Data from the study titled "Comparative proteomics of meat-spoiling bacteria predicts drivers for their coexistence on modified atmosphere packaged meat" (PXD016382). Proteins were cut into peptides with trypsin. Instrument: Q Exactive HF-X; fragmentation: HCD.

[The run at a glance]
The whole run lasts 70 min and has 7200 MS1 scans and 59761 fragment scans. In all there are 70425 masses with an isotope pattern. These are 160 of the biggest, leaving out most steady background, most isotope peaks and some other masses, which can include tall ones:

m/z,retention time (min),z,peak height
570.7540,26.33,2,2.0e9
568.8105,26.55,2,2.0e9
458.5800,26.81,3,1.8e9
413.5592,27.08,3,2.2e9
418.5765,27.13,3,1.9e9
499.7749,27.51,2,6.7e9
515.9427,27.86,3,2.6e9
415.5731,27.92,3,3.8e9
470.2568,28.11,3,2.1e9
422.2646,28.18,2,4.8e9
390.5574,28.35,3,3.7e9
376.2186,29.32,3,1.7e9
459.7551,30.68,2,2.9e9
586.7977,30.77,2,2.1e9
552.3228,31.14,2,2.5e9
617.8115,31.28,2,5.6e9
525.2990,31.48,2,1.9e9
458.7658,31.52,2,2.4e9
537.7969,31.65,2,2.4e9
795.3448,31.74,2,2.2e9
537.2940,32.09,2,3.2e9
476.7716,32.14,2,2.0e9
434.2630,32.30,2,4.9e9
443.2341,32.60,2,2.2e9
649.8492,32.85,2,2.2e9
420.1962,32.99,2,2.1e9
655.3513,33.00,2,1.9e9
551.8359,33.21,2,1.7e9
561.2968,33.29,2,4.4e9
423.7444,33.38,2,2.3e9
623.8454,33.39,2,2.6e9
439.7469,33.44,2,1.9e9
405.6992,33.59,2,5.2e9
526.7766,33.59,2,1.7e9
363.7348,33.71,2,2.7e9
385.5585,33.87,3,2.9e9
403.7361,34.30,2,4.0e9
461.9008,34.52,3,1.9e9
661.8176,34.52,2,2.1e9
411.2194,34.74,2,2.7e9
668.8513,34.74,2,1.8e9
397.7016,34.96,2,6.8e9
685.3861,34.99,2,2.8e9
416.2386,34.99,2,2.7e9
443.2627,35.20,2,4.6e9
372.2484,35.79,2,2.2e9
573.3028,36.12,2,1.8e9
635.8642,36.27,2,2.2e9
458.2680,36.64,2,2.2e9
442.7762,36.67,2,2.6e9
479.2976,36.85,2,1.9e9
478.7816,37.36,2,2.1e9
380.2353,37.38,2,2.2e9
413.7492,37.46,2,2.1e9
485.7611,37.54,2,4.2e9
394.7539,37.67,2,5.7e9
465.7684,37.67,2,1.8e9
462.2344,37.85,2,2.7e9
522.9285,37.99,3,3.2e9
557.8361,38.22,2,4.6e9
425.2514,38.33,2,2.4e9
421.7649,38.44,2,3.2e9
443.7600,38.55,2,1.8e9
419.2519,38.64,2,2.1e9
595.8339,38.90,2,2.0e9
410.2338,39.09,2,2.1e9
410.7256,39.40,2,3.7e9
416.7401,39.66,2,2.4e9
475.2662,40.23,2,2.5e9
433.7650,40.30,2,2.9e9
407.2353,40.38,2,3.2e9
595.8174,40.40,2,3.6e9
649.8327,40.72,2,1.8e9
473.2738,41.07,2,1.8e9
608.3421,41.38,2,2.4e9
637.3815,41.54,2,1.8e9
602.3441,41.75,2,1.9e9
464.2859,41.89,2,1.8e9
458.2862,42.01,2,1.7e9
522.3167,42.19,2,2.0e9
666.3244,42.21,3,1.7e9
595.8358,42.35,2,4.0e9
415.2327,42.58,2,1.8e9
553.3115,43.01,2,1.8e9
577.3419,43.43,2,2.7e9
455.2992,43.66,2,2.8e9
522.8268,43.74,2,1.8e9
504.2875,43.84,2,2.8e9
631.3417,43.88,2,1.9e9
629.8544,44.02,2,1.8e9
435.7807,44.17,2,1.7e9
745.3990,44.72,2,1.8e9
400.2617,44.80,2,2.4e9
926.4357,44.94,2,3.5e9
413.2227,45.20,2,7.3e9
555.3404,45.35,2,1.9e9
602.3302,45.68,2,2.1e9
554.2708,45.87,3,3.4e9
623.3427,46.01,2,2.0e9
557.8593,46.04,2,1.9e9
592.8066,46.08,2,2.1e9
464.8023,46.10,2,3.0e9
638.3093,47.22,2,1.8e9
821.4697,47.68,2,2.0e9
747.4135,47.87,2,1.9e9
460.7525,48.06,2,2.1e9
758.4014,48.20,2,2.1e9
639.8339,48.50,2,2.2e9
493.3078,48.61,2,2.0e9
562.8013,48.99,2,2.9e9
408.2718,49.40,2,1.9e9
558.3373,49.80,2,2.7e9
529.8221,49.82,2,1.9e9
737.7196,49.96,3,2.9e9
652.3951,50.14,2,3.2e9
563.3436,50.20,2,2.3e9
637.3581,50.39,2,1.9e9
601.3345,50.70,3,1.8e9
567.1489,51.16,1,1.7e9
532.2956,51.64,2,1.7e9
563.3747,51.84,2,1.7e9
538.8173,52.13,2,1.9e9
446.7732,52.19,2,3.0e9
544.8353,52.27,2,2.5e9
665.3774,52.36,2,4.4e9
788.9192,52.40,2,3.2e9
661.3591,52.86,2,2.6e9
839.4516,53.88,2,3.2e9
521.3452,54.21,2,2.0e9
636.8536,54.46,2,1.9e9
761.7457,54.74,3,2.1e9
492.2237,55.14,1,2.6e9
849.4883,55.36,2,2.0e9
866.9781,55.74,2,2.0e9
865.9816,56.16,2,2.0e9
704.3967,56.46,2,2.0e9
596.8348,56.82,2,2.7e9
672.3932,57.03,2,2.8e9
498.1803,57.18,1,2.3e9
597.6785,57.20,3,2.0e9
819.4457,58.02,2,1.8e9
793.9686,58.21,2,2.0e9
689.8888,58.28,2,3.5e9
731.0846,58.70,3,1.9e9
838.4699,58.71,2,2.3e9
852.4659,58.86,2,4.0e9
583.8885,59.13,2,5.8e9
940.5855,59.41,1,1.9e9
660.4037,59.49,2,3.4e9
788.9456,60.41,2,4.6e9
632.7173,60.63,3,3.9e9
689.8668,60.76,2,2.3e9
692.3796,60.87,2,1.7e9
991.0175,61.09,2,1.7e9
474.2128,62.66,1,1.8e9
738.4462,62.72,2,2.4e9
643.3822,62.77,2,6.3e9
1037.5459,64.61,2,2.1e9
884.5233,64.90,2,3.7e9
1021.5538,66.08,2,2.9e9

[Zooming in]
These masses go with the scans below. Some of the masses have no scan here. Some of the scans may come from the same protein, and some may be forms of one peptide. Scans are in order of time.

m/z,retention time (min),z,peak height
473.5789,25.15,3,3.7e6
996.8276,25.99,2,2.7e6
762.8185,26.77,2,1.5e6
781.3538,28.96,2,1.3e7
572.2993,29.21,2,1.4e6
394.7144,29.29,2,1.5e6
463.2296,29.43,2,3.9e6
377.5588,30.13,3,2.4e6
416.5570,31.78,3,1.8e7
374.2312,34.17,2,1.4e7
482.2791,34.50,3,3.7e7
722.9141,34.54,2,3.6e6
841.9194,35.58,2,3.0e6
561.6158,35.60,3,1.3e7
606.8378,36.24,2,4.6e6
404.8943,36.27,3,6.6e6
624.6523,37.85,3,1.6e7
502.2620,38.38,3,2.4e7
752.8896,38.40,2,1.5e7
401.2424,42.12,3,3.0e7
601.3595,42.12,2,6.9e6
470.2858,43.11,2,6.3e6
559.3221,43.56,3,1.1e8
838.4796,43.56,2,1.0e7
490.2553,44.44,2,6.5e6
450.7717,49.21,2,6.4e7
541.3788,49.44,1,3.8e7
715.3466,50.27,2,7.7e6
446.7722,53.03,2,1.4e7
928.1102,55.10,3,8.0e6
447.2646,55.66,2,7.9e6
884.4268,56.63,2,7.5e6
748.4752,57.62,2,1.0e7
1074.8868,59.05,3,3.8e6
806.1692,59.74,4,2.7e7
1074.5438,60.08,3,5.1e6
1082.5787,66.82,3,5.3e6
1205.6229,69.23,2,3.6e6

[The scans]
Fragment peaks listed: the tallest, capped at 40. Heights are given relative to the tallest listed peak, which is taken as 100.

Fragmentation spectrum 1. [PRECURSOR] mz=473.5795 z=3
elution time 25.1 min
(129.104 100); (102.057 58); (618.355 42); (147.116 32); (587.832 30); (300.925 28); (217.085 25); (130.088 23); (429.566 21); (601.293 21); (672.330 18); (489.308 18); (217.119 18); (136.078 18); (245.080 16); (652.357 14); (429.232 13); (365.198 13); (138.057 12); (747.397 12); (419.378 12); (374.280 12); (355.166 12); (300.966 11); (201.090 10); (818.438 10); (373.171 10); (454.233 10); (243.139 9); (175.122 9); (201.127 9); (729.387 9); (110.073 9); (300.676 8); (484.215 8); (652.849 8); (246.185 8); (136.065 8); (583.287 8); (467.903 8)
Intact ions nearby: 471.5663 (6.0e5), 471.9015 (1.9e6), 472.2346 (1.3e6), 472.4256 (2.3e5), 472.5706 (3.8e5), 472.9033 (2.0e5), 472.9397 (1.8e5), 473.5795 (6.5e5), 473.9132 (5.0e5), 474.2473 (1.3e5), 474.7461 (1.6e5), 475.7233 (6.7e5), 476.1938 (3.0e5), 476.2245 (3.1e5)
Top hit: DEKVEAEEDKVK (high, 99%)
From: L-lactate permease (lctP, A0A2X0QCT8)
Identified fragments:
immonium E 102.06
y1-H2O 129.10
y1-NH3 130.09
y1 147.12
EA internal 201.09
a2 217.09
b2 245.08
y2 246.19
y5-H2O++ 300.68
b3-H2O 355.17
y6-H2O++ 365.20
b3 373.17
y3 374.28
b4-H2O 454.23
precursor-NH3+++ 467.90
y4 489.31
b5-H2O 583.29
y10++ 587.83
b5 601.29
y5 618.36
y11++ 652.36
b6 672.33
y6-H2O 729.39
y6 747.40
y7 818.44

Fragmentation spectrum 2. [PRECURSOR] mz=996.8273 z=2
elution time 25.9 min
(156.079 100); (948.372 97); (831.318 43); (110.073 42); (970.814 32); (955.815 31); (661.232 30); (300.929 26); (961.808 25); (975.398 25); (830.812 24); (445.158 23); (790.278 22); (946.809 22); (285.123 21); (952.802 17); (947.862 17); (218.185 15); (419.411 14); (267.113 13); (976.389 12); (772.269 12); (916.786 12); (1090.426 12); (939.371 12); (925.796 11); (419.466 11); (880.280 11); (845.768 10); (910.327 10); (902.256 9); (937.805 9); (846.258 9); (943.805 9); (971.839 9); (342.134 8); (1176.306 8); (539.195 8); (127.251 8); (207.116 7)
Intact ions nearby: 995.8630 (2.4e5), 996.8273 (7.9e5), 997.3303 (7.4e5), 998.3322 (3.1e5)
Top hit: none found

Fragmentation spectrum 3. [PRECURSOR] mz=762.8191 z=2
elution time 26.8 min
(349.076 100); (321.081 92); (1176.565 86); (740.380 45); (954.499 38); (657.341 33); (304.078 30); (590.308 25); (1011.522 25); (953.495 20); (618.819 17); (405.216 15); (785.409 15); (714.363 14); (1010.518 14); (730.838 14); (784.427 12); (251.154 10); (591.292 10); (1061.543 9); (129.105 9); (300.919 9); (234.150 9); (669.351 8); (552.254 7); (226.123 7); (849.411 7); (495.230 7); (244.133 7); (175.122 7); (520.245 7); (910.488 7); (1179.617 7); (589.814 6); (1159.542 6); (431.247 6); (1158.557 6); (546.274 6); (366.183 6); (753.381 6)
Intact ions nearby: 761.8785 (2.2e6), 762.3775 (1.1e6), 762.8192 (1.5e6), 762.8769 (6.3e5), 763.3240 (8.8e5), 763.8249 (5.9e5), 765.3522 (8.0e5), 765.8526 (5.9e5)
Top hit: none found

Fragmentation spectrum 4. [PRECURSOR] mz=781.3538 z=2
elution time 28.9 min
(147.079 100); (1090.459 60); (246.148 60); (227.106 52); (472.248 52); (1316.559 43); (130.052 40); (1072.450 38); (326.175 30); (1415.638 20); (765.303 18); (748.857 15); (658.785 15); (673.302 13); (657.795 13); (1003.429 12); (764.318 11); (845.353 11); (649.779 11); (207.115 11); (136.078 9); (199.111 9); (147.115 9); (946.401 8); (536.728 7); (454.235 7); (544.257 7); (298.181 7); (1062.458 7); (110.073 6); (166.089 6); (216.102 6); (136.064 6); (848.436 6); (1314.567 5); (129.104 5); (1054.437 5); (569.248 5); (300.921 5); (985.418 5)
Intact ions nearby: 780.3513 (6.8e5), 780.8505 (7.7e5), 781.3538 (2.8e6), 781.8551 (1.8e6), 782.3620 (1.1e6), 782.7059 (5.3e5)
Top hit: AYATHEGDTGSPEVQ (high, 99%)
From: Small ribosomal subunit protein uS15 (rpsO, A0A1D2JQP6)
Identified fragments:
immonium H 110.07
y1-NH3 130.05
immonium Y 136.08
y1 147.08
PE-CO internal 199.11
a2 207.12
PE internal 227.11
y2 246.15
PEV internal 326.18
y4-H2O 454.24
y4 472.25
b11-H2O++ 536.73
b5 544.26
y11-H2O++ 569.25
b13-H2O++ 649.78
b13++ 658.79
b6 673.30
b8 845.35
b9 946.40
b10-H2O 985.42
b10 1003.43
a11 1062.46
b11-H2O 1072.45
b11 1090.46
b13 1316.56
b14 1415.64

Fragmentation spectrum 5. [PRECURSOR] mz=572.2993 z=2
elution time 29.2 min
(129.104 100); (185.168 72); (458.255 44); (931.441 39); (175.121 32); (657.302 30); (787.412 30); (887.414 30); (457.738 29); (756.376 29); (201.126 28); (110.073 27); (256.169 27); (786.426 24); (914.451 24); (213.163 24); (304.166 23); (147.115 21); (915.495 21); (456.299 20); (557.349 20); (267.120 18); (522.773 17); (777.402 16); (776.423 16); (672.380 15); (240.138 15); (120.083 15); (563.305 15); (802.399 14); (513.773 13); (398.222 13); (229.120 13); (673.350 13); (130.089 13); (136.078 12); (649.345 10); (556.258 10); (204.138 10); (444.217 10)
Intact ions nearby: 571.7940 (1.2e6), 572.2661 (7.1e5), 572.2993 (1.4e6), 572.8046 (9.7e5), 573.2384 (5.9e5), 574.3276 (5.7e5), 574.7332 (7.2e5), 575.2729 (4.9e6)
Top hit: VIEEFQHNK (high, 99%)
From: DUF2087 domain-containing protein (CNY62_00395, A0A1D2LYK4)
Identified fragments:
immonium H 110.07
immonium F 120.08
y1-H2O 129.10
y1-NH3 130.09
y1 147.12
a2 185.17
b2 213.16
y3 398.22
y8++ 522.77
y5 673.35
y6 802.40
y7 931.44
Apparently also in the isolation window: AAIMVTHDER (2+), giving y1 175.12, b3 256.17, y2 304.17, y4 556.26, y5 657.30, y6 756.38, y7 887.41

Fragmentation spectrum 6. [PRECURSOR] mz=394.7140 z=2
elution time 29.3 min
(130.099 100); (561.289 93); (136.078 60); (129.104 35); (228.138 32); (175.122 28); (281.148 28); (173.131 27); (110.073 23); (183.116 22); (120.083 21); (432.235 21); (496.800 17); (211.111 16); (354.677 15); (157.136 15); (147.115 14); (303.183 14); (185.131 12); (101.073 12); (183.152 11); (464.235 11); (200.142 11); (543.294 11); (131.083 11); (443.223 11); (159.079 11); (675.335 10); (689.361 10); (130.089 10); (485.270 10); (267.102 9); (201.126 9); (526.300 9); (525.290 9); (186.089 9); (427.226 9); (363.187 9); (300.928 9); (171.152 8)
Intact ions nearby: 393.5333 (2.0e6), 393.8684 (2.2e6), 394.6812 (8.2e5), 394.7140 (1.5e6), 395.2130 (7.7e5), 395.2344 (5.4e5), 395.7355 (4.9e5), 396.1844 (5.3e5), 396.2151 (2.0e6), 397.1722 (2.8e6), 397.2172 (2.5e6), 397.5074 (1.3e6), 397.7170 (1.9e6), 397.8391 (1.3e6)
Top hit: unassigned

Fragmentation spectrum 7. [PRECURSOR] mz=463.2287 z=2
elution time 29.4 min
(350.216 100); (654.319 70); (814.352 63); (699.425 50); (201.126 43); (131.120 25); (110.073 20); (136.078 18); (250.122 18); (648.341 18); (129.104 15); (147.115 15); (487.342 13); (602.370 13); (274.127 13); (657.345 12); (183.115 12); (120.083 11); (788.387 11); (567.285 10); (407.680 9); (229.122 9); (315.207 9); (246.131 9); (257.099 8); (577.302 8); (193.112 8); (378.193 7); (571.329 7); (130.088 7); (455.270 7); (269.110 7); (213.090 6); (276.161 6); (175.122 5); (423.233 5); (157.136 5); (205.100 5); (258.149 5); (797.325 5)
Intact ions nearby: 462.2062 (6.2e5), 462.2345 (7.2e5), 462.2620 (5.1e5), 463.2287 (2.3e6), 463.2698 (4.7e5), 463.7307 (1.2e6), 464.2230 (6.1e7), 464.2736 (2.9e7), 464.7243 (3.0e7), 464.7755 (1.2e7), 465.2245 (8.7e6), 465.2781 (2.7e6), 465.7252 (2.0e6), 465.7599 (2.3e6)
Top hit: HMVYGYR (fairly high, 90%)
From: Proton transporter component of Na+/H+ antiporter (mrpD, A0A2X0S727)
Identified fragments:
immonium H 110.07
immonium Y 136.08
y1 175.12
b2 269.11
y5 657.35
y6 788.39

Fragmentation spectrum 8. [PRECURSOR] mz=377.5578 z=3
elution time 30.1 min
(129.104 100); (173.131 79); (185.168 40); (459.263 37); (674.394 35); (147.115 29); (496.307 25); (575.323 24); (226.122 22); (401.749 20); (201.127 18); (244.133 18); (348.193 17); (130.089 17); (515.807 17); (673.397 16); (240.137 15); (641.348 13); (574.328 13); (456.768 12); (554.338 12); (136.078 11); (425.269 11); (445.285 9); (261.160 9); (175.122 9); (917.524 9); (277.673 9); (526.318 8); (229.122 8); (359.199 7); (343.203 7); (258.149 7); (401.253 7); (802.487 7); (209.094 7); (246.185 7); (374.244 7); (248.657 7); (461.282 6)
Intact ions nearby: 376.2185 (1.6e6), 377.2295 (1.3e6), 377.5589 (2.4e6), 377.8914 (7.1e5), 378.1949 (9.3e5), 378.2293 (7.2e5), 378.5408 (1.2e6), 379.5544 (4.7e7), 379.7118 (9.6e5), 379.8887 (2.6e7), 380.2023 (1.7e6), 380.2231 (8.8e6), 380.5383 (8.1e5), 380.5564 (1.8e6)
Top hit: SLEKVEAGAVK (high, 99%)
From: Septation ring formation regulator EzrA (CNY62_09255, A0A291KI27)
Identified fragments:
y1-H2O 129.10
y1-NH3 130.09
y1 147.12
a2 173.13
b2 201.13
y2 246.19
y4 374.24
y8++ 401.25
y5 445.29
y9-H2O++ 456.77
y6 574.33
y7 673.40
Apparently also in the isolation window: VIDKVNISNK (3+), giving y2 261.16, y3 348.19, y4 461.28, y5 575.32, y6 674.39, y7 802.49, y8 917.52

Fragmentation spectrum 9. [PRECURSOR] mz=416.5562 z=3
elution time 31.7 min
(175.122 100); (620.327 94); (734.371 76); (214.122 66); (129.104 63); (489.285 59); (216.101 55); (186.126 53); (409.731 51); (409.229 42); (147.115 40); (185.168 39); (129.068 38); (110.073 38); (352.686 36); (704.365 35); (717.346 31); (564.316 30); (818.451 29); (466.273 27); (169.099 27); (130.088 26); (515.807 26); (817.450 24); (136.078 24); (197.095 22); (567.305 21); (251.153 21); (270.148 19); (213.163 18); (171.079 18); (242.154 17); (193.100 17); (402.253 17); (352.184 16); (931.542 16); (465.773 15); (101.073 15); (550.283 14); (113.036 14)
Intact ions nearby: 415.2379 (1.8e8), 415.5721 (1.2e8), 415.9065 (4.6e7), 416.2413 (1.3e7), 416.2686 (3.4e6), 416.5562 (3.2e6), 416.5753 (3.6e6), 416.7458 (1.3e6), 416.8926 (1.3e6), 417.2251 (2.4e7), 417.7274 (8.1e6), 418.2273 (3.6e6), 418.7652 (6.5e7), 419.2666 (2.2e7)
Top hit: [Acetyl]-MKELNSSQIR (low, 55%)
From: Alanine--tRNA ligase (alaS, A0AB35G0M1, Leuconostoc gelidum), if the peptide is right
Identified fragments:
y1 175.12
b3++ 216.10
y6++ 352.69
y7++ 409.23
y6 704.37
y7 817.45

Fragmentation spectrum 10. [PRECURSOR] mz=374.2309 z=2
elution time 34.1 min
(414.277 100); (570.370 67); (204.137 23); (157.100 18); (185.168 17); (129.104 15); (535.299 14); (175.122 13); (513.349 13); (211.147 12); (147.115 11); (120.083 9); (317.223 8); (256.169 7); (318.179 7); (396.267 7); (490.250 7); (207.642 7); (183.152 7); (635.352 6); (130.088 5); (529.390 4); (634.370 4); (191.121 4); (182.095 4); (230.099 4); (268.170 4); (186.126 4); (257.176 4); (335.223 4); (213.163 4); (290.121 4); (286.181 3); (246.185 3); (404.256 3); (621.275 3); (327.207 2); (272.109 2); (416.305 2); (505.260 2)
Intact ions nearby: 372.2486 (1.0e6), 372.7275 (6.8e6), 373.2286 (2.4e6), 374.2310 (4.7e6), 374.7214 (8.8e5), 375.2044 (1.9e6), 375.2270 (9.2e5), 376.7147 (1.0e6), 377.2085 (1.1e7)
Top hit: LVMSAVK (high, 99%)
From: DUF2140 domain-containing protein (CNY62_10925, A0A291KI10)
Identified fragments:
y1-H2O 129.10
y1-NH3 130.09
y1 147.12
a2 185.17
b2 213.16
y2 246.19
y3 317.22
y4 404.26
y5 535.30
y6 634.37

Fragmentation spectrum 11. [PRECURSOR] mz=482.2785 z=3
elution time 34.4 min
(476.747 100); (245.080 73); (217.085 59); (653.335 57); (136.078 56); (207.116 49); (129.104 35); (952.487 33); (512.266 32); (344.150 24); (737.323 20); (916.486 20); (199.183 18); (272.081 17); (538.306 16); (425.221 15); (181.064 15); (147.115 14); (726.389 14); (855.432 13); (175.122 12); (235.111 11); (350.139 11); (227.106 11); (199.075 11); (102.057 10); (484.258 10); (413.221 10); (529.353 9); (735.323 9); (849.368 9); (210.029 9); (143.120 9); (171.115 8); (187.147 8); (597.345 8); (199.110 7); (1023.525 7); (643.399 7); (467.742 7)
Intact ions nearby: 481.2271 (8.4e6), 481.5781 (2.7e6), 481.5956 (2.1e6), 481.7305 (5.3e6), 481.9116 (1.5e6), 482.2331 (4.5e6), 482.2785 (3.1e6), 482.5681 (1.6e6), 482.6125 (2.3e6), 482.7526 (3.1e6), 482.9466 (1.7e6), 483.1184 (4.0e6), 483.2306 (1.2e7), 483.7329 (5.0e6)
Top hit: ITSVKPTALETER (low, 60%)
From: Septation ring formation regulator EzrA (CNY62_09255, A0A291KI27), if the peptide is right
Identified fragments:
y1 175.12
a2 187.15
y8 916.49

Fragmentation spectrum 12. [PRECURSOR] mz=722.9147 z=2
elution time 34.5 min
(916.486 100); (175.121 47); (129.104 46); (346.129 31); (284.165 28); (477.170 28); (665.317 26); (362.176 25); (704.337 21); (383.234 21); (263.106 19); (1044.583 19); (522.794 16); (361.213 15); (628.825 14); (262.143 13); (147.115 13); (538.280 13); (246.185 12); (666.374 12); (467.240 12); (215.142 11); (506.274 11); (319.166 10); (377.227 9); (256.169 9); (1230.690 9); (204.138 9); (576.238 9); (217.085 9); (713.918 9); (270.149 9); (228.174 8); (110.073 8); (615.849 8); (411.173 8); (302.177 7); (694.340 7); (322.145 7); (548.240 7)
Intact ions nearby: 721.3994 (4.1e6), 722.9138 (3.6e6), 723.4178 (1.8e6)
Top hit: ITSVKPTALETER (fairly high, 90%)
From: Septation ring formation regulator EzrA (CNY62_09255, A0A291KI27)
Identified fragments:
y1 175.12
b2 215.14
PTA internal 270.15
b3-H2O 284.17
b3 302.18
b4-H2O 383.23
y9++ 522.79
y11++ 615.85
y12++ 666.37
y8 916.49
y9 1044.58
y11 1230.69

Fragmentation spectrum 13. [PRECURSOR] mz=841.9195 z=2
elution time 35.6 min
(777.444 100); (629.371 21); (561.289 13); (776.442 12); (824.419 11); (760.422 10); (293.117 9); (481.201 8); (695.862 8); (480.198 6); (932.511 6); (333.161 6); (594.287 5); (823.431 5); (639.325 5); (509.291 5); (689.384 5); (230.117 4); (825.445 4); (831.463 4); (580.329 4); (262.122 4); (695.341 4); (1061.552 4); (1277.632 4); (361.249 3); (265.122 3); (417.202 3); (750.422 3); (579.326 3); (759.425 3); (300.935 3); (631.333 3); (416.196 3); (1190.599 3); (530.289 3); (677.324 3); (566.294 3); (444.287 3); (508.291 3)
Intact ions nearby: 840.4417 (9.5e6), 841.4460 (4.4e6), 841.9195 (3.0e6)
Top hit: YELSEETAAKPASMR (high, 99%)
From: Septation ring formation regulator EzrA (CNY62_09255, A0A291KI27)
Identified fragments:
a2 265.12
b2 293.12
y5 561.29
y12++ 639.33
y6 689.38
y13++ 695.86
y7 760.42
y8 831.46
y9 932.51
y10 1061.55
y11 1190.60
y12 1277.63

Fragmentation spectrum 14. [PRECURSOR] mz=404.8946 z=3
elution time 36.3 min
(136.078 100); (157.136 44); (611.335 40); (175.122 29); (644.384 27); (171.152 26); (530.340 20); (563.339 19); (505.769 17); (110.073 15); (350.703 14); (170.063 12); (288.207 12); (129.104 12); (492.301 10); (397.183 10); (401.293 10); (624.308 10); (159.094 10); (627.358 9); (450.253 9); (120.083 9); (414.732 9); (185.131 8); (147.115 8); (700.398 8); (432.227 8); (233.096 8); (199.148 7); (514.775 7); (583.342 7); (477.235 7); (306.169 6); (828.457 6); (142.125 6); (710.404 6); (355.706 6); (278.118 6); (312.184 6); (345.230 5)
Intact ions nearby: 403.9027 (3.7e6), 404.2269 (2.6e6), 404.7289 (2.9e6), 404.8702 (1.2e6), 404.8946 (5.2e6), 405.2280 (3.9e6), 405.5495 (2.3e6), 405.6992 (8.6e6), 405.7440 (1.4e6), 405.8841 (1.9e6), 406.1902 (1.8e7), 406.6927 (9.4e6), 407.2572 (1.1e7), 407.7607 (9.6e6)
Top hit: AIEAGAHAFAVR (high, 99%)
From: 3-hydroxy-3-methylglutaryl coenzyme A reductase (CNY62_01725, A0A1D2LTJ4)
Identified fragments:
immonium H 110.07
immonium F 120.08
a2 157.14
y1 175.12
b2 185.13
y3 345.23
y6++ 350.70
y8++ 414.73
y9++ 450.25
y4 492.30
y10-H2O++ 505.77
y10++ 514.78
y5 563.34
y6 700.40
y8 828.46

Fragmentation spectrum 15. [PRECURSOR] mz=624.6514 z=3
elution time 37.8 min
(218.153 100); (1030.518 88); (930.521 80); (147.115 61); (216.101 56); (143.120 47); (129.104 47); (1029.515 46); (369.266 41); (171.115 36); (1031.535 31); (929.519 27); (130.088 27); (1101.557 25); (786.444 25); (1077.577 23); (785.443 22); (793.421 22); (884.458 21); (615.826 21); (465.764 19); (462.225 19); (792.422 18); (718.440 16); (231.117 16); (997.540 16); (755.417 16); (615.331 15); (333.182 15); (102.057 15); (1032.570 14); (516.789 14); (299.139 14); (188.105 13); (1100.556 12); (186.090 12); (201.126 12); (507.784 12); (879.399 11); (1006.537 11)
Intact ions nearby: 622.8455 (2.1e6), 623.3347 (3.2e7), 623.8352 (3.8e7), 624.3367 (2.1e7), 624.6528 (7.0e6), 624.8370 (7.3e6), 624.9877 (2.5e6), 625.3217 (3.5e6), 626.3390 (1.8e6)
Top hit: QFVENEQLETEHQLK (fairly high, 90%)
From: Septation ring formation regulator EzrA (CNY62_09255, A0A291KI27)
Identified fragments:
y1-NH3 130.09
y1 147.12
y6 755.42
y7 884.46
y8 997.54

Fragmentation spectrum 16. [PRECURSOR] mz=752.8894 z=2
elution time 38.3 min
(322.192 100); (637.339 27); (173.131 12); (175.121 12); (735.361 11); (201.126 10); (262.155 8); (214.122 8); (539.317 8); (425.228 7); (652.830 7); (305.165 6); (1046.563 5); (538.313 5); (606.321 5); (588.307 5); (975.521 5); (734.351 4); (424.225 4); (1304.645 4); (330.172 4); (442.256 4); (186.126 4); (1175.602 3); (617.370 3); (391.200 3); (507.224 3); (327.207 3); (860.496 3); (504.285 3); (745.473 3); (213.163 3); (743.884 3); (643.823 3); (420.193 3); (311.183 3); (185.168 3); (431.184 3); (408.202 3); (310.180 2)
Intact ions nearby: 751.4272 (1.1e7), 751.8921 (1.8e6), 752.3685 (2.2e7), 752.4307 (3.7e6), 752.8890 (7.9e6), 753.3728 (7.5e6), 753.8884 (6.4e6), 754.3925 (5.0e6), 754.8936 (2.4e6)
Top hit: SLEEADDKLIESR (high, 99%)
From: Septation ring formation regulator EzrA (CNY62_09255, A0A291KI27)
Identified fragments:
a2 173.13
y1 175.12
b2 201.13
y2 262.16
b3 330.17
y3 391.20
y4 504.29
y10++ 588.31
y5 617.37
y11-H2O++ 643.82
y11++ 652.83
precursor-H2O++ 743.88
y6 745.47
y7 860.50
y8 975.52
y9 1046.56
y10 1175.60
y11 1304.65

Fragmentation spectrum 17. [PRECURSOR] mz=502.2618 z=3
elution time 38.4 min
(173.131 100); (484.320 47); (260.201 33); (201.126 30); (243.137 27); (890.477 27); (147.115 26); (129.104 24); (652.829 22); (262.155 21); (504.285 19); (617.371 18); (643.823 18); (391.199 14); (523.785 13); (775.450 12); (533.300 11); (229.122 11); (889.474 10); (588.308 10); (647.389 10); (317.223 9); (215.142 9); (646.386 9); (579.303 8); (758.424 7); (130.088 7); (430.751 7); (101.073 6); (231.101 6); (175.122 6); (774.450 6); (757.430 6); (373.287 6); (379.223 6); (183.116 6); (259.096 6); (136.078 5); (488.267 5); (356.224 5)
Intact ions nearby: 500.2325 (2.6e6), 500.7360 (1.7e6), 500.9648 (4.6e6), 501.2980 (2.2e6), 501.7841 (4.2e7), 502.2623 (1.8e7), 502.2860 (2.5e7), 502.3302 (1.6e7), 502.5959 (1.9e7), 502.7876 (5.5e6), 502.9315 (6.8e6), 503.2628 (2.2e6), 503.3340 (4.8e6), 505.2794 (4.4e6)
The same neutral mass as scan 16, in a different charge state and at about the same time. Recurring here: that scan's b2, y1, y2, y3, y4, y5, y10++ and y11++.
Top hit: SLEEADDKLIESR (high, 99%)
From: Septation ring formation regulator EzrA (CNY62_09255, A0A291KI27)
Identified fragments:
a2 173.13
y1 175.12
b2-H2O 183.12
b2 201.13
LE-CO internal 215.14
EE-CO internal 231.10
LE internal 243.14
EE internal 259.10
y2 262.16
LIE internal 356.22
y3 391.20
y7++ 430.75
KLIE internal 484.32
y8++ 488.27
y4 504.29
y9++ 523.79
y10-H2O++ 579.30
y10++ 588.31
y5 617.37
y11-H2O++ 643.82
y11++ 652.83
Apparently also in the isolation window: IDQLTDGIK (2+), giving y1 147.12, b2 229.12, y2 260.20, y3 317.22, y5 533.30, y6 646.39, y7 774.45, y8 889.47

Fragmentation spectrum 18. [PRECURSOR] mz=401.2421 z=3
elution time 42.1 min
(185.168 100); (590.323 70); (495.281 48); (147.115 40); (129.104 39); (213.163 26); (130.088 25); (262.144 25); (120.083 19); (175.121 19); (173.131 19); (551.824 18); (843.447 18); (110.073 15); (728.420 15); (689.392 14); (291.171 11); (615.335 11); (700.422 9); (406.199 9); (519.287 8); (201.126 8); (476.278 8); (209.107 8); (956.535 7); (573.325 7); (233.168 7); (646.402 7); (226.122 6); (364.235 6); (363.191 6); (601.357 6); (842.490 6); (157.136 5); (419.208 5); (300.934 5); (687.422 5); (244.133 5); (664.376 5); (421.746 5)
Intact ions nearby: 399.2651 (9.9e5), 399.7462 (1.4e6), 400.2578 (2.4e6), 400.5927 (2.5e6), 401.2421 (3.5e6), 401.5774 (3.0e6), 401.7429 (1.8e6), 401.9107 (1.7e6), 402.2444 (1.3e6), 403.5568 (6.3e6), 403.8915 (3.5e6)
Top hit: VLFDRPVIDK (high, 99%)
From: Septation ring formation regulator EzrA (CNY62_09255, A0A291KI27)
Identified fragments:
immonium F 120.08
y1-H2O 129.10
y1-NH3 130.09
y1 147.12
a2 185.17
b2 213.16
y2-H2O 244.13
y2 262.14
y6++ 364.24
FDR internal 419.21
y7++ 421.75
y8++ 495.28
y9++ 551.82
precursor++ 601.36
a6 700.42
b6 728.42
y7 842.49

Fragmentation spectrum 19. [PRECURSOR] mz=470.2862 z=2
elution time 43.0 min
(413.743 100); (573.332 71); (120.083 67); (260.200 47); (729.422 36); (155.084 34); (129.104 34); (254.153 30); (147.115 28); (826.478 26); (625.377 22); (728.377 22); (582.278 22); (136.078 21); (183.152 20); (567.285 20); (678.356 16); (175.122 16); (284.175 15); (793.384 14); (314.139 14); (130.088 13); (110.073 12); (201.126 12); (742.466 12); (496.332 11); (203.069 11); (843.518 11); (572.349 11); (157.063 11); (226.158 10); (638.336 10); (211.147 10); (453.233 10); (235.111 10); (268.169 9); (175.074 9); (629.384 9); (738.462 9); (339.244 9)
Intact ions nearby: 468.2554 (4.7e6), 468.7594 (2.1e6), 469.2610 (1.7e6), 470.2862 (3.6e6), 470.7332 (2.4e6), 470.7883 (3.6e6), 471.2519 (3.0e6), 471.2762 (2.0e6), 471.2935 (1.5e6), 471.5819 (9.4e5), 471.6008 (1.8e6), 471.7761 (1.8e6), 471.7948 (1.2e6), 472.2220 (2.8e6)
Top hit: IPGVPTDLK (high, 99%)
From: Septation ring formation regulator EzrA (CNY62_09255, A0A291KI27)
Identified fragments:
y1-H2O 129.10
y1-NH3 130.09
y1 147.12
PG internal 155.08
a2 183.15
b2 211.15
PGV internal 254.15
y2 260.20
b3 268.17
PTD internal 314.14
y8++ 413.74
PGVPTD internal 567.29
y5 573.33
y7 729.42
y8 826.48

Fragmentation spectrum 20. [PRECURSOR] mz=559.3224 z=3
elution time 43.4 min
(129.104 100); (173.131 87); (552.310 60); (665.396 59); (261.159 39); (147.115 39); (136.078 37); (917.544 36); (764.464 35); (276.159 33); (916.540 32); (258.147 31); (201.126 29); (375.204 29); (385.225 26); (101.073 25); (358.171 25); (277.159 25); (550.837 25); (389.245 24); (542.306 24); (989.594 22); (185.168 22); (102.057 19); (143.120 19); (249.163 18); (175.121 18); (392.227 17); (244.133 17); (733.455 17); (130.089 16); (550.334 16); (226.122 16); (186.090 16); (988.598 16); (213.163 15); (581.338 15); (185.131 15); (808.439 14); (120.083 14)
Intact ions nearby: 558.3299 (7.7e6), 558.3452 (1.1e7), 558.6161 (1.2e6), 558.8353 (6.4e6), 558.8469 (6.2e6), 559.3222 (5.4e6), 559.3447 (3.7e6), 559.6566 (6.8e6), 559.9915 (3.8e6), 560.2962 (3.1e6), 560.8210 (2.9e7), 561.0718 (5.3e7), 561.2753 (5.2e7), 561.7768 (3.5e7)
Top hit: QLKVEEGQVIYIEK (fairly high, 90%)
From: Large ribosomal subunit protein bL21 (rplU, A0A1D2K1D8)
Identified fragments:
a1 101.07
immonium E 102.06
y1-H2O 129.10
y1-NH3 130.09
immonium Y 136.08
y1 147.12
y2-H2O 258.15
y2 276.16
y3 389.25
y4 552.31
b5-NH3 581.34
y5 665.40
y6 764.46

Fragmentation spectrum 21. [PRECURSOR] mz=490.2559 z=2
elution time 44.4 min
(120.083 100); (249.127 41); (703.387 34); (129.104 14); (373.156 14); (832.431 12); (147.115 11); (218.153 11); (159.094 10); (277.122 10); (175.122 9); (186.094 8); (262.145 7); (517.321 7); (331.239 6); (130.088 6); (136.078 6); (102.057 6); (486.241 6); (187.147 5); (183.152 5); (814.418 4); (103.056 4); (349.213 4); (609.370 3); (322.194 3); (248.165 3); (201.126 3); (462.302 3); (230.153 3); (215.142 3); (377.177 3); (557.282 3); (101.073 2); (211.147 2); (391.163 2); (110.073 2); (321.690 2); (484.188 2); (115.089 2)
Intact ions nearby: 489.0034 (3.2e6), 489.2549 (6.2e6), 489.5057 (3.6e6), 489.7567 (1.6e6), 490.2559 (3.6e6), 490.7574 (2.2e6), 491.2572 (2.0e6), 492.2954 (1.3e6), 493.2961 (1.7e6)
Top hit: FEGEWLAK (high, 99%)
From: 3-hydroxy-3-methylglutaryl coenzyme A reductase (CNY62_01725, A0A1D2LTJ4)
Identified fragments:
immonium E 102.06
immonium F 120.08
y1-H2O 129.10
y1-NH3 130.09
y1 147.12
immonium W 159.09
y2-NH3 201.13
y2 218.15
a2 249.13
b2 277.12
y3 331.24
GEW internal 373.16
GEWL internal 486.24
y4 517.32
y6 703.39
y7-H2O 814.42
y7 832.43

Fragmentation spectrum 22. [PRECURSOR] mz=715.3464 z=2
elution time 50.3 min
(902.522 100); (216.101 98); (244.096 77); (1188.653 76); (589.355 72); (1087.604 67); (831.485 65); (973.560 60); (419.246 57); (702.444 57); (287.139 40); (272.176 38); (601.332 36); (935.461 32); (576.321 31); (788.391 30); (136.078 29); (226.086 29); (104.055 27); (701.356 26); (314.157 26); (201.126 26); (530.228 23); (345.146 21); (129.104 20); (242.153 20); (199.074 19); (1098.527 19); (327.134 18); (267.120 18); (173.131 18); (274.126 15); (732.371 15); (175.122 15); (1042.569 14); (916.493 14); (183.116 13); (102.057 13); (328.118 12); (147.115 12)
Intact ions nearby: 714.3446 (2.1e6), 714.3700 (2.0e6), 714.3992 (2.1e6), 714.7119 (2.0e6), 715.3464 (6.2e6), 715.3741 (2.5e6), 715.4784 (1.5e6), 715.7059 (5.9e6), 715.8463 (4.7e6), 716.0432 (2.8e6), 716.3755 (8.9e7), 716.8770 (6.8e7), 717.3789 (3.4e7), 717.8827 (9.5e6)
Top hit: VTMYFSPDDLNK (high, 99%)
From: DUF2140 domain-containing protein (CNY62_10925, A0A291KI10)
Identified fragments:
immonium M 104.06
y1-H2O 129.10
immonium Y 136.08
y1 147.12
a2 173.13
b2-H2O 183.12
b2 201.13
b3-H2O 314.16
y6 701.36
y7 788.39
y8 935.46
y9 1098.53

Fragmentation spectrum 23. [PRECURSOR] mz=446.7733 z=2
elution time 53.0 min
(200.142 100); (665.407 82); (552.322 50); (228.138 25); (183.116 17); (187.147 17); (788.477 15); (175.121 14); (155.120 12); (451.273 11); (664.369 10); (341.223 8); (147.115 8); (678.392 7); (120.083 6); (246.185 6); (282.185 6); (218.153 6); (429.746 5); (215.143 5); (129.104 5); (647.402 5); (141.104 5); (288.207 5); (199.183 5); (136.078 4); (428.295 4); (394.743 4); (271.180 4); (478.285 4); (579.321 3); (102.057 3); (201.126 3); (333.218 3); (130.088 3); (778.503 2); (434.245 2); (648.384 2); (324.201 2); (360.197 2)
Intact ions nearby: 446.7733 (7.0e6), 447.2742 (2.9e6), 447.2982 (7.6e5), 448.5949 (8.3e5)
Top hit: NLLTYLR (high, 98%)
From: Small ribosomal subunit protein uS15 (rpsO, A0A1D2JQP6)
Identified fragments:
immonium Y 136.08
y1 175.12
LT-CO internal 187.15
a2 200.14
LT internal 215.14
b2 228.14
y2-NH3 271.18
y2 288.21
y5-H2O++ 324.20
b3 341.22
y3-NH3 434.25
y3 451.27
y4 552.32
y5-H2O 647.40
y5-NH3 648.38
y5 665.41

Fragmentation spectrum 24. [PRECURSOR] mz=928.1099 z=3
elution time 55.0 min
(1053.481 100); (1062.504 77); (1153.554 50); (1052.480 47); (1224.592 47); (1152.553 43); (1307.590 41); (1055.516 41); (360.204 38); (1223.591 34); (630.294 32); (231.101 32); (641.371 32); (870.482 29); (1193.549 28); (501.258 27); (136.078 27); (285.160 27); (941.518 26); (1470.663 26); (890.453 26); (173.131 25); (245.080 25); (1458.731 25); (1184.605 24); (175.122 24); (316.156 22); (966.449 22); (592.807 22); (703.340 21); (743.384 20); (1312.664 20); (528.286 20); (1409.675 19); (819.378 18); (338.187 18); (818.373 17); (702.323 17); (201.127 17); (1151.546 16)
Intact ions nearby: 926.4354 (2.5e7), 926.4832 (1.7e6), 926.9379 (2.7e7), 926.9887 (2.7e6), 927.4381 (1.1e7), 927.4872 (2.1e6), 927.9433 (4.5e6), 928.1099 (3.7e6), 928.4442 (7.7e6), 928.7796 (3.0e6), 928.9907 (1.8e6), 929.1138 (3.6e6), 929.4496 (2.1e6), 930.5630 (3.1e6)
Top hit: LREEITQANEQYNMGDFLEYYR (high, 99%)
From: Septation ring formation regulator EzrA (CNY62_09255, A0A291KI27)
Identified fragments:
immonium Y 136.08
y1 175.12
y2 338.19
b4 528.29
b10++ 592.81
y4 630.29
b5 641.37
y5 743.38
b7 870.48
y6 890.45
b8 941.52
y8 1062.50
b10 1184.61
y9 1193.55
y10 1307.59
b11 1312.66
y11 1470.66

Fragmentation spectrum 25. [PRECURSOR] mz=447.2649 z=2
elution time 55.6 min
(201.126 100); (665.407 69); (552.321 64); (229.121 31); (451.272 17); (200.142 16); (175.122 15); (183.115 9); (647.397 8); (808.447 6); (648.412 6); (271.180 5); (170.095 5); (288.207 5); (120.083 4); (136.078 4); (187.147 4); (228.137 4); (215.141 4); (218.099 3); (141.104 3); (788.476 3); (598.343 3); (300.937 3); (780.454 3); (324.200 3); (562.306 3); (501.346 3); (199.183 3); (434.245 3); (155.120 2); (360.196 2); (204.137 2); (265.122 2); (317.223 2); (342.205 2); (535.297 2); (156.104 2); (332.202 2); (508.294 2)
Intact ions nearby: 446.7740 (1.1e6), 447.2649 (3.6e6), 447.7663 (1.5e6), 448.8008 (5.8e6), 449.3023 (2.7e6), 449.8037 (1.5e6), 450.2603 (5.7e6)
Relative to scan 23, the neutral mass is about 0.98 Da heavier. The peaks in common include scan 23's y1, y2, y3, y4 and y5. Moved by the same mass: that scan's b2 to 229.12, b3 to 342.21.
Top hit: N[Deamidated]LLTYLR (high, 98%)
From: Small ribosomal subunit protein uS15 (rpsO, A0A1D2JQP6)
Identified fragments:
immonium Y 136.08
y1 175.12
LT-CO internal 187.15
a2 201.13
LT internal 215.14
b2 229.12
TY internal 265.12
y2-NH3 271.18
y2 288.21
y5-H2O++ 324.20
b3 342.21
y3-NH3 434.25
y3 451.27
y4-NH3 535.30
y4 552.32
y5-H2O 647.40
y5 665.41

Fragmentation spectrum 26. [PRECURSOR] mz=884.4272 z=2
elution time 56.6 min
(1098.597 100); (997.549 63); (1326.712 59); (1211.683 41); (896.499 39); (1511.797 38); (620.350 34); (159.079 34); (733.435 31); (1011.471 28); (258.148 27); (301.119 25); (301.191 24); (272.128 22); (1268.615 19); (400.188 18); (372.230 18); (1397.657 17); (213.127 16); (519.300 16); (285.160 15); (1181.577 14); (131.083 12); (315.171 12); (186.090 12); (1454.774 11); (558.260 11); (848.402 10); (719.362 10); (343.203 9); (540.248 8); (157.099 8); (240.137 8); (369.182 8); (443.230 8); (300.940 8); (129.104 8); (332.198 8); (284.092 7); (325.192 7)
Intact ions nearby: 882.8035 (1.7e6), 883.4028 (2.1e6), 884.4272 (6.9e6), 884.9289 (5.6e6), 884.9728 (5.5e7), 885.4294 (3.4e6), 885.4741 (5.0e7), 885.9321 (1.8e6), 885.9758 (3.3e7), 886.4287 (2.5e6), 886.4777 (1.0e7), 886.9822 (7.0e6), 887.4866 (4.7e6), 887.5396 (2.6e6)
Top hit: VDGVESGIYEMVENAR (fairly high, 90%)
From: Septation ring formation regulator EzrA (CNY62_09255, A0A291KI27)
Identified fragments:
b3 272.13
y6 719.36
y7 848.40
y8 1011.47
y10 1181.58
y11 1268.62
y12 1397.66
Apparently also in the isolation window: SAVGQDLTTYITFAGPK (2+), giving b2 159.08, b3 258.15, y3 301.19, b4 315.17, y4 372.23, b5 443.23, y5 519.30, b6 558.26, y6 620.35, y7 733.44, y8 896.50, y9 997.55, y10 1098.60, y11 1211.68, y12 1326.71, y13 1454.77, y14 1511.80

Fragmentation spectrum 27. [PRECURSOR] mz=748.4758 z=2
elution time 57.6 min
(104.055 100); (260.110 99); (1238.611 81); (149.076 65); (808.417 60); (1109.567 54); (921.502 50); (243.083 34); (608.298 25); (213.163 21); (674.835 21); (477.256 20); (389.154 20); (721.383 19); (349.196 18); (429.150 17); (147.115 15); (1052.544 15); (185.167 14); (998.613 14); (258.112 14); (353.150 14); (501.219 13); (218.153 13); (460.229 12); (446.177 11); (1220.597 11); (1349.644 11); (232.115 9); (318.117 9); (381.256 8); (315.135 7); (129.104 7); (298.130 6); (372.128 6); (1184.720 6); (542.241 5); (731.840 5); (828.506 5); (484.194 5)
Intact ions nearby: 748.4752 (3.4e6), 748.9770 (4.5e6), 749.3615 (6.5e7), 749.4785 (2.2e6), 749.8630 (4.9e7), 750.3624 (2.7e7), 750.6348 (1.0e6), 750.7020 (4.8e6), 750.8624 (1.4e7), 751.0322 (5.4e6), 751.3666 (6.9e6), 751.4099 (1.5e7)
Top hit: VIVSVGLAQNLAALK (fairly high, 90%)
From: 3-hydroxy-3-methylglutaryl coenzyme A reductase (CNY62_01725, A0A1D2LTJ4)
Identified fragments:
y1-H2O 129.10
y1 147.12
a2 185.17
b2 213.16
b4-H2O 381.26
y8 828.51
y10 998.61
y12 1184.72
Apparently also in the isolation window: MQEGMLSLMQMAK (2+), giving y2 218.15, b2 260.11, y3 349.20, b3 389.15, b4 446.18, y4 477.26, y5 608.30, y6 721.38, y7 808.42, y8 921.50, y9 1052.54, y10 1109.57, y11 1238.61

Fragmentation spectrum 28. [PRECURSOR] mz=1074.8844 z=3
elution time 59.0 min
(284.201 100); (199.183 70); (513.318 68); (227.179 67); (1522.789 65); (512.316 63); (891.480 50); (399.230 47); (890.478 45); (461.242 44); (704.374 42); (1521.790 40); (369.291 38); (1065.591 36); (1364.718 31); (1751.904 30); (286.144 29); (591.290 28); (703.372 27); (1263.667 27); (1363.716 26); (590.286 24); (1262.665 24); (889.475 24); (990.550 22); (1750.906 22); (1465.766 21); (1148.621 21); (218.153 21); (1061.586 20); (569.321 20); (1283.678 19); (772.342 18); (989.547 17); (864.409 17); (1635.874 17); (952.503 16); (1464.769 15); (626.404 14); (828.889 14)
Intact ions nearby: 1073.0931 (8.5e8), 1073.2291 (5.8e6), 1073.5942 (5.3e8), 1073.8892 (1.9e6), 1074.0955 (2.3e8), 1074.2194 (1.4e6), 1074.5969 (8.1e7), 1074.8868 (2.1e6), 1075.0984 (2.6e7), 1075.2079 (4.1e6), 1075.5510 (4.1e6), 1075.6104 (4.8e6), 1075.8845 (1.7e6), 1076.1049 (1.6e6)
Top hit: none found

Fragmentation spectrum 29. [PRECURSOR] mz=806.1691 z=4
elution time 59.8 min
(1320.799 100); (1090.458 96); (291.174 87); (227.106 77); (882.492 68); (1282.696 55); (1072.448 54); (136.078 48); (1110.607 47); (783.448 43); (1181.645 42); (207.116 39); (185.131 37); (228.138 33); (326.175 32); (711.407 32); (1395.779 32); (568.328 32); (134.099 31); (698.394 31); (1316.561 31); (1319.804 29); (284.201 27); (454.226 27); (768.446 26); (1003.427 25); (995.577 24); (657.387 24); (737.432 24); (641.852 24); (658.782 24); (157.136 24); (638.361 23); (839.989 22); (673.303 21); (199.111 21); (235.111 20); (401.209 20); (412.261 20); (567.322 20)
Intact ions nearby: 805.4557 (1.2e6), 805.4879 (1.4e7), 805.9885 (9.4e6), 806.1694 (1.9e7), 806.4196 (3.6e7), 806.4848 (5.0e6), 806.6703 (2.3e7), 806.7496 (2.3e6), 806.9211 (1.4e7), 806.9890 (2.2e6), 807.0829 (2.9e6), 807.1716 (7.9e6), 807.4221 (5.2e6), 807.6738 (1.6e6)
Relative to scan 4, this peptide measures about 1659.95 Da heavier. The peaks in common include that scan's b6, b10, b11, b13 and b13++.
Top hit: AYATHEGDTGSPEVQIAVLTADINSLNGHLK (high, 99%)
From: Small ribosomal subunit protein uS15 (rpsO, A0A1D2JQP6)
Identified fragments:
immonium Y 136.08
IA-CO internal 157.14
IA internal 185.13
PE-CO internal 199.11
a2 207.12
PE internal 227.11
VQ internal 228.14
b2 235.11
IAV internal 284.20
PEV internal 326.18
LTAD internal 401.21
VQIA internal 412.26
PEVQI internal 567.32
y5 568.33
PEVQIA internal 638.36
y12++ 641.85
b13++ 658.78
b6 673.30
y13++ 698.39
y20+++ 711.41
y7 768.45
y15++ 783.45
y16++ 839.99
y8 882.49
y9 995.58
b10 1003.43
b11-H2O 1072.45
b11 1090.46
y10 1110.61
y11 1181.65
y12 1282.70
b13 1316.56
y13 1395.78

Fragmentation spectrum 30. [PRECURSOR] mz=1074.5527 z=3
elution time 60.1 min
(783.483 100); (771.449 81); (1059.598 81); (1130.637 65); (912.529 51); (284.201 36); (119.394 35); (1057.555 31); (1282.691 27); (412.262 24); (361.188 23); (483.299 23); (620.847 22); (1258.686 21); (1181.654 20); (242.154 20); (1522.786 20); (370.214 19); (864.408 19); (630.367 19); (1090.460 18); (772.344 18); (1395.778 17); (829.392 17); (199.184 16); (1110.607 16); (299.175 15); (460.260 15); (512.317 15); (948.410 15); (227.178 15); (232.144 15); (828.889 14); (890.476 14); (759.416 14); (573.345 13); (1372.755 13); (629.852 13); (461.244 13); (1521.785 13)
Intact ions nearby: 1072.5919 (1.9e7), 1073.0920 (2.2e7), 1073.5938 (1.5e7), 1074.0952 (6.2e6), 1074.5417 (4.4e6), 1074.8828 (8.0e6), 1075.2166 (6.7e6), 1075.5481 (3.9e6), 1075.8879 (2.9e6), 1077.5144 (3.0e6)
The same neutral mass as scan 29, at another charge and at about the same time. The peaks in common include scan 29's b11, y10, y12 and y13.
Top hit: AYATHEGDTGSPEVQIAVLTADINSLNGHLK (low, 60%)
From: Small ribosomal subunit protein uS15 (rpsO, A0A1D2JQP6), if the peptide is right
Identified fragments:
b15++ 772.34
b16++ 828.89
b16++ M+1 829.39
b17++ 864.41
b11 1090.46
y10 1110.61
y12 1282.69
y13 1395.78

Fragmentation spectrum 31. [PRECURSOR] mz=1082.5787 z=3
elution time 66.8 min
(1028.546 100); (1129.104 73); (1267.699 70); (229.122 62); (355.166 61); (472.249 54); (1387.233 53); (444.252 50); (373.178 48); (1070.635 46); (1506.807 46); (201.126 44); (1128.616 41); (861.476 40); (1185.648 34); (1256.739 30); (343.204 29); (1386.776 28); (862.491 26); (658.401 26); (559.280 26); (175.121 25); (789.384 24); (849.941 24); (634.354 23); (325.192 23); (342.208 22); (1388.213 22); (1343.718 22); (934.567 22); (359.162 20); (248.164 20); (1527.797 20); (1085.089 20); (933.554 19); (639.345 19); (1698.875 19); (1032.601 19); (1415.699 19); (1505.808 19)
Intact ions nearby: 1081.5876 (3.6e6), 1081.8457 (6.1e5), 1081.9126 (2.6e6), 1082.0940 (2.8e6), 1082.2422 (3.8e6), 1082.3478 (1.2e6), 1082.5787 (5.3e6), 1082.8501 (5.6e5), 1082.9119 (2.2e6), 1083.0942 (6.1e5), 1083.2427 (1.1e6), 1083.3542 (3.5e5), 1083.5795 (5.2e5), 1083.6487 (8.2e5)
Top hit: none found

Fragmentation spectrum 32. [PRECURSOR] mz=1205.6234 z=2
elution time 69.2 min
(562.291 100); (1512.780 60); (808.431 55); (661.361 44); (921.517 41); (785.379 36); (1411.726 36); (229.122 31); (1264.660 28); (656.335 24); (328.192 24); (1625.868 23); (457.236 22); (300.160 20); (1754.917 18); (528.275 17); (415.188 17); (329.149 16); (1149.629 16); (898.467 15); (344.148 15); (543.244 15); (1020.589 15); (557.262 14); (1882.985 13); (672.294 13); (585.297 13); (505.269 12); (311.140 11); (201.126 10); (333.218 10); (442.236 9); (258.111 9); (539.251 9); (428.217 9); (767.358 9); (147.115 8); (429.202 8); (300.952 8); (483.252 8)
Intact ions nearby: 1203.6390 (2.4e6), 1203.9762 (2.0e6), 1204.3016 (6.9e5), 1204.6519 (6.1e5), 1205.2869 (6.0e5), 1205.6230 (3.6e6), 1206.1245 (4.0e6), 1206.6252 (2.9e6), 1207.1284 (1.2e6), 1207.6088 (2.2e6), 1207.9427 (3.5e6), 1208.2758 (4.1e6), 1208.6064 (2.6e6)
Top hit: LDVEAGAEITFDEVLFVGGDSVK (high, 99%)
From: Large ribosomal subunit protein bL21 (rplU, A0A1D2K1D8)
Identified fragments:
y1 147.12
a2 201.13
b2 229.12
EAG internal 258.11
VEA internal 300.16
b3 328.19
EAGA internal 329.15
y3 333.22
DVE internal 344.15
DVEA internal 415.19
b4 457.24
y5 505.27
b5 528.28
y6 562.29
b6 585.30
b7 656.34
y7 661.36
b8 785.38
y8 808.43
b9 898.47
y9 921.52
y10 1020.59
y11 1149.63
y12 1264.66
y13 1411.73
y14 1512.78
y15 1625.87
y16 1754.92
y18 1882.99

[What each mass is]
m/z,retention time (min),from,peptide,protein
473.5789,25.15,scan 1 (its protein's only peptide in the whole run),DEKVEAEEDKVK,lctP (rests on one peptide)
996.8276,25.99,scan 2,unknown,-
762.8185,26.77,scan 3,unknown,-
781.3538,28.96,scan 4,AYATHEGDTGSPEVQ,rpsO
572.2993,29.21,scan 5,VIEEFQHNK,DUF2087 domain-containing protein (A0A1D2LYK4)
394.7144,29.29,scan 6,unknown,-
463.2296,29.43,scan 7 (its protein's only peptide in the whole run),HMVYGYR,mrpD (rests on one peptide)
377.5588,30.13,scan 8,SLEKVEAGAVK,Septation ring formation regulator EzrA (A0A291KI27)
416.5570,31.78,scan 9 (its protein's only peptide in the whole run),[Acetyl]-MKELNSSQIR (uncertain),"alaS, if the peptide is right (rests on one peptide)"
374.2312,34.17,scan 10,LVMSAVK,DUF2140 domain-containing protein (A0A291KI10)
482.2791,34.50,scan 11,ITSVKPTALETER (uncertain),"Septation ring formation regulator EzrA (A0A291KI27), if the peptide is right"
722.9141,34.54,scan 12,ITSVKPTALETER,Septation ring formation regulator EzrA (A0A291KI27)
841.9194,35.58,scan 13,YELSEETAAKPASMR,Septation ring formation regulator EzrA (A0A291KI27)
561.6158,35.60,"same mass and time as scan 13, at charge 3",YELSEETAAKPASMR,Septation ring formation regulator EzrA (A0A291KI27)
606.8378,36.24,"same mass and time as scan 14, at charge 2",AIEAGAHAFAVR,3-hydroxy-3-methylglutaryl coenzyme A reductase (A0A1D2LTJ4)
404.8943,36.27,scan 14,AIEAGAHAFAVR,3-hydroxy-3-methylglutaryl coenzyme A reductase (A0A1D2LTJ4)
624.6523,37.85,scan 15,QFVENEQLETEHQLK,Septation ring formation regulator EzrA (A0A291KI27)
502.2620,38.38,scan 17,SLEEADDKLIESR,Septation ring formation regulator EzrA (A0A291KI27)
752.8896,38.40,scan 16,SLEEADDKLIESR,Septation ring formation regulator EzrA (A0A291KI27)
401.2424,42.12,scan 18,VLFDRPVIDK,Septation ring formation regulator EzrA (A0A291KI27)
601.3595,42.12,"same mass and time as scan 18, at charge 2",VLFDRPVIDK,Septation ring formation regulator EzrA (A0A291KI27)
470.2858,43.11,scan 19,IPGVPTDLK,Septation ring formation regulator EzrA (A0A291KI27)
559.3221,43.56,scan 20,QLKVEEGQVIYIEK,rplU
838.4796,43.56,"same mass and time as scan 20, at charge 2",QLKVEEGQVIYIEK,rplU
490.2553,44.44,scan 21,FEGEWLAK,3-hydroxy-3-methylglutaryl coenzyme A reductase (A0A1D2LTJ4)
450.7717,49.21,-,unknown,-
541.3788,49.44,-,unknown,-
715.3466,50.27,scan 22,VTMYFSPDDLNK,DUF2140 domain-containing protein (A0A291KI10)
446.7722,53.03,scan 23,NLLTYLR,rpsO
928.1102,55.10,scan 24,LREEITQANEQYNMGDFLEYYR,Septation ring formation regulator EzrA (A0A291KI27)
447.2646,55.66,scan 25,N[Deamidated]LLTYLR,rpsO
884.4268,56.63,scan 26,VDGVESGIYEMVENAR,Septation ring formation regulator EzrA (A0A291KI27)
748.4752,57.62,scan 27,VIVSVGLAQNLAALK,3-hydroxy-3-methylglutaryl coenzyme A reductase (A0A1D2LTJ4)
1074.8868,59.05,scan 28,unknown,-
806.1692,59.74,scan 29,AYATHEGDTGSPEVQIAVLTADINSLNGHLK,rpsO
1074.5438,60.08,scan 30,AYATHEGDTGSPEVQIAVLTADINSLNGHLK (uncertain),"rpsO, if the peptide is right"
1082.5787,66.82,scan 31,unknown,-
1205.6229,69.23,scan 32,LDVEAGAEITFDEVLFVGGDSVK,rplU

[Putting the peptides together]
- Scans 4, 23, 25 and 29: 3 peptides of Small ribosomal subunit protein uS15 (rpsO, A0A1D2JQP6). These scans cover residues 14-44 and 65-71 of its 89 residues. Scan 30 may belong here too.
- Scans 8, 12, 13, 15, 16, 17, 18, 19, 24 and 26: 9 peptides of Septation ring formation regulator EzrA (CNY62_09255, A0A291KI27). These scans cover residues 53-62, 113-125, 154-166, 190-211, 319-333, 353-367, 452-460, 498-513 and 559-569 of its 582 residues. Scan 11 may belong here too.
- Scans 10 and 22: 2 peptides of DUF2140 domain-containing protein (CNY62_10925, A0A291KI10). These scans cover residues 58-69 and 141-147 of its 201 residues.
- Scans 14, 21 and 27: 3 peptides of 3-hydroxy-3-methylglutaryl coenzyme A reductase (CNY62_01725, A0A1D2LTJ4). These scans cover residues 234-241, 281-292 and 351-365 of its 423 residues.
- Scans 20 and 32: 2 peptides of Large ribosomal subunit protein bL21 (rplU, A0A1D2K1D8). These scans cover residues 11-47 of its 102 residues.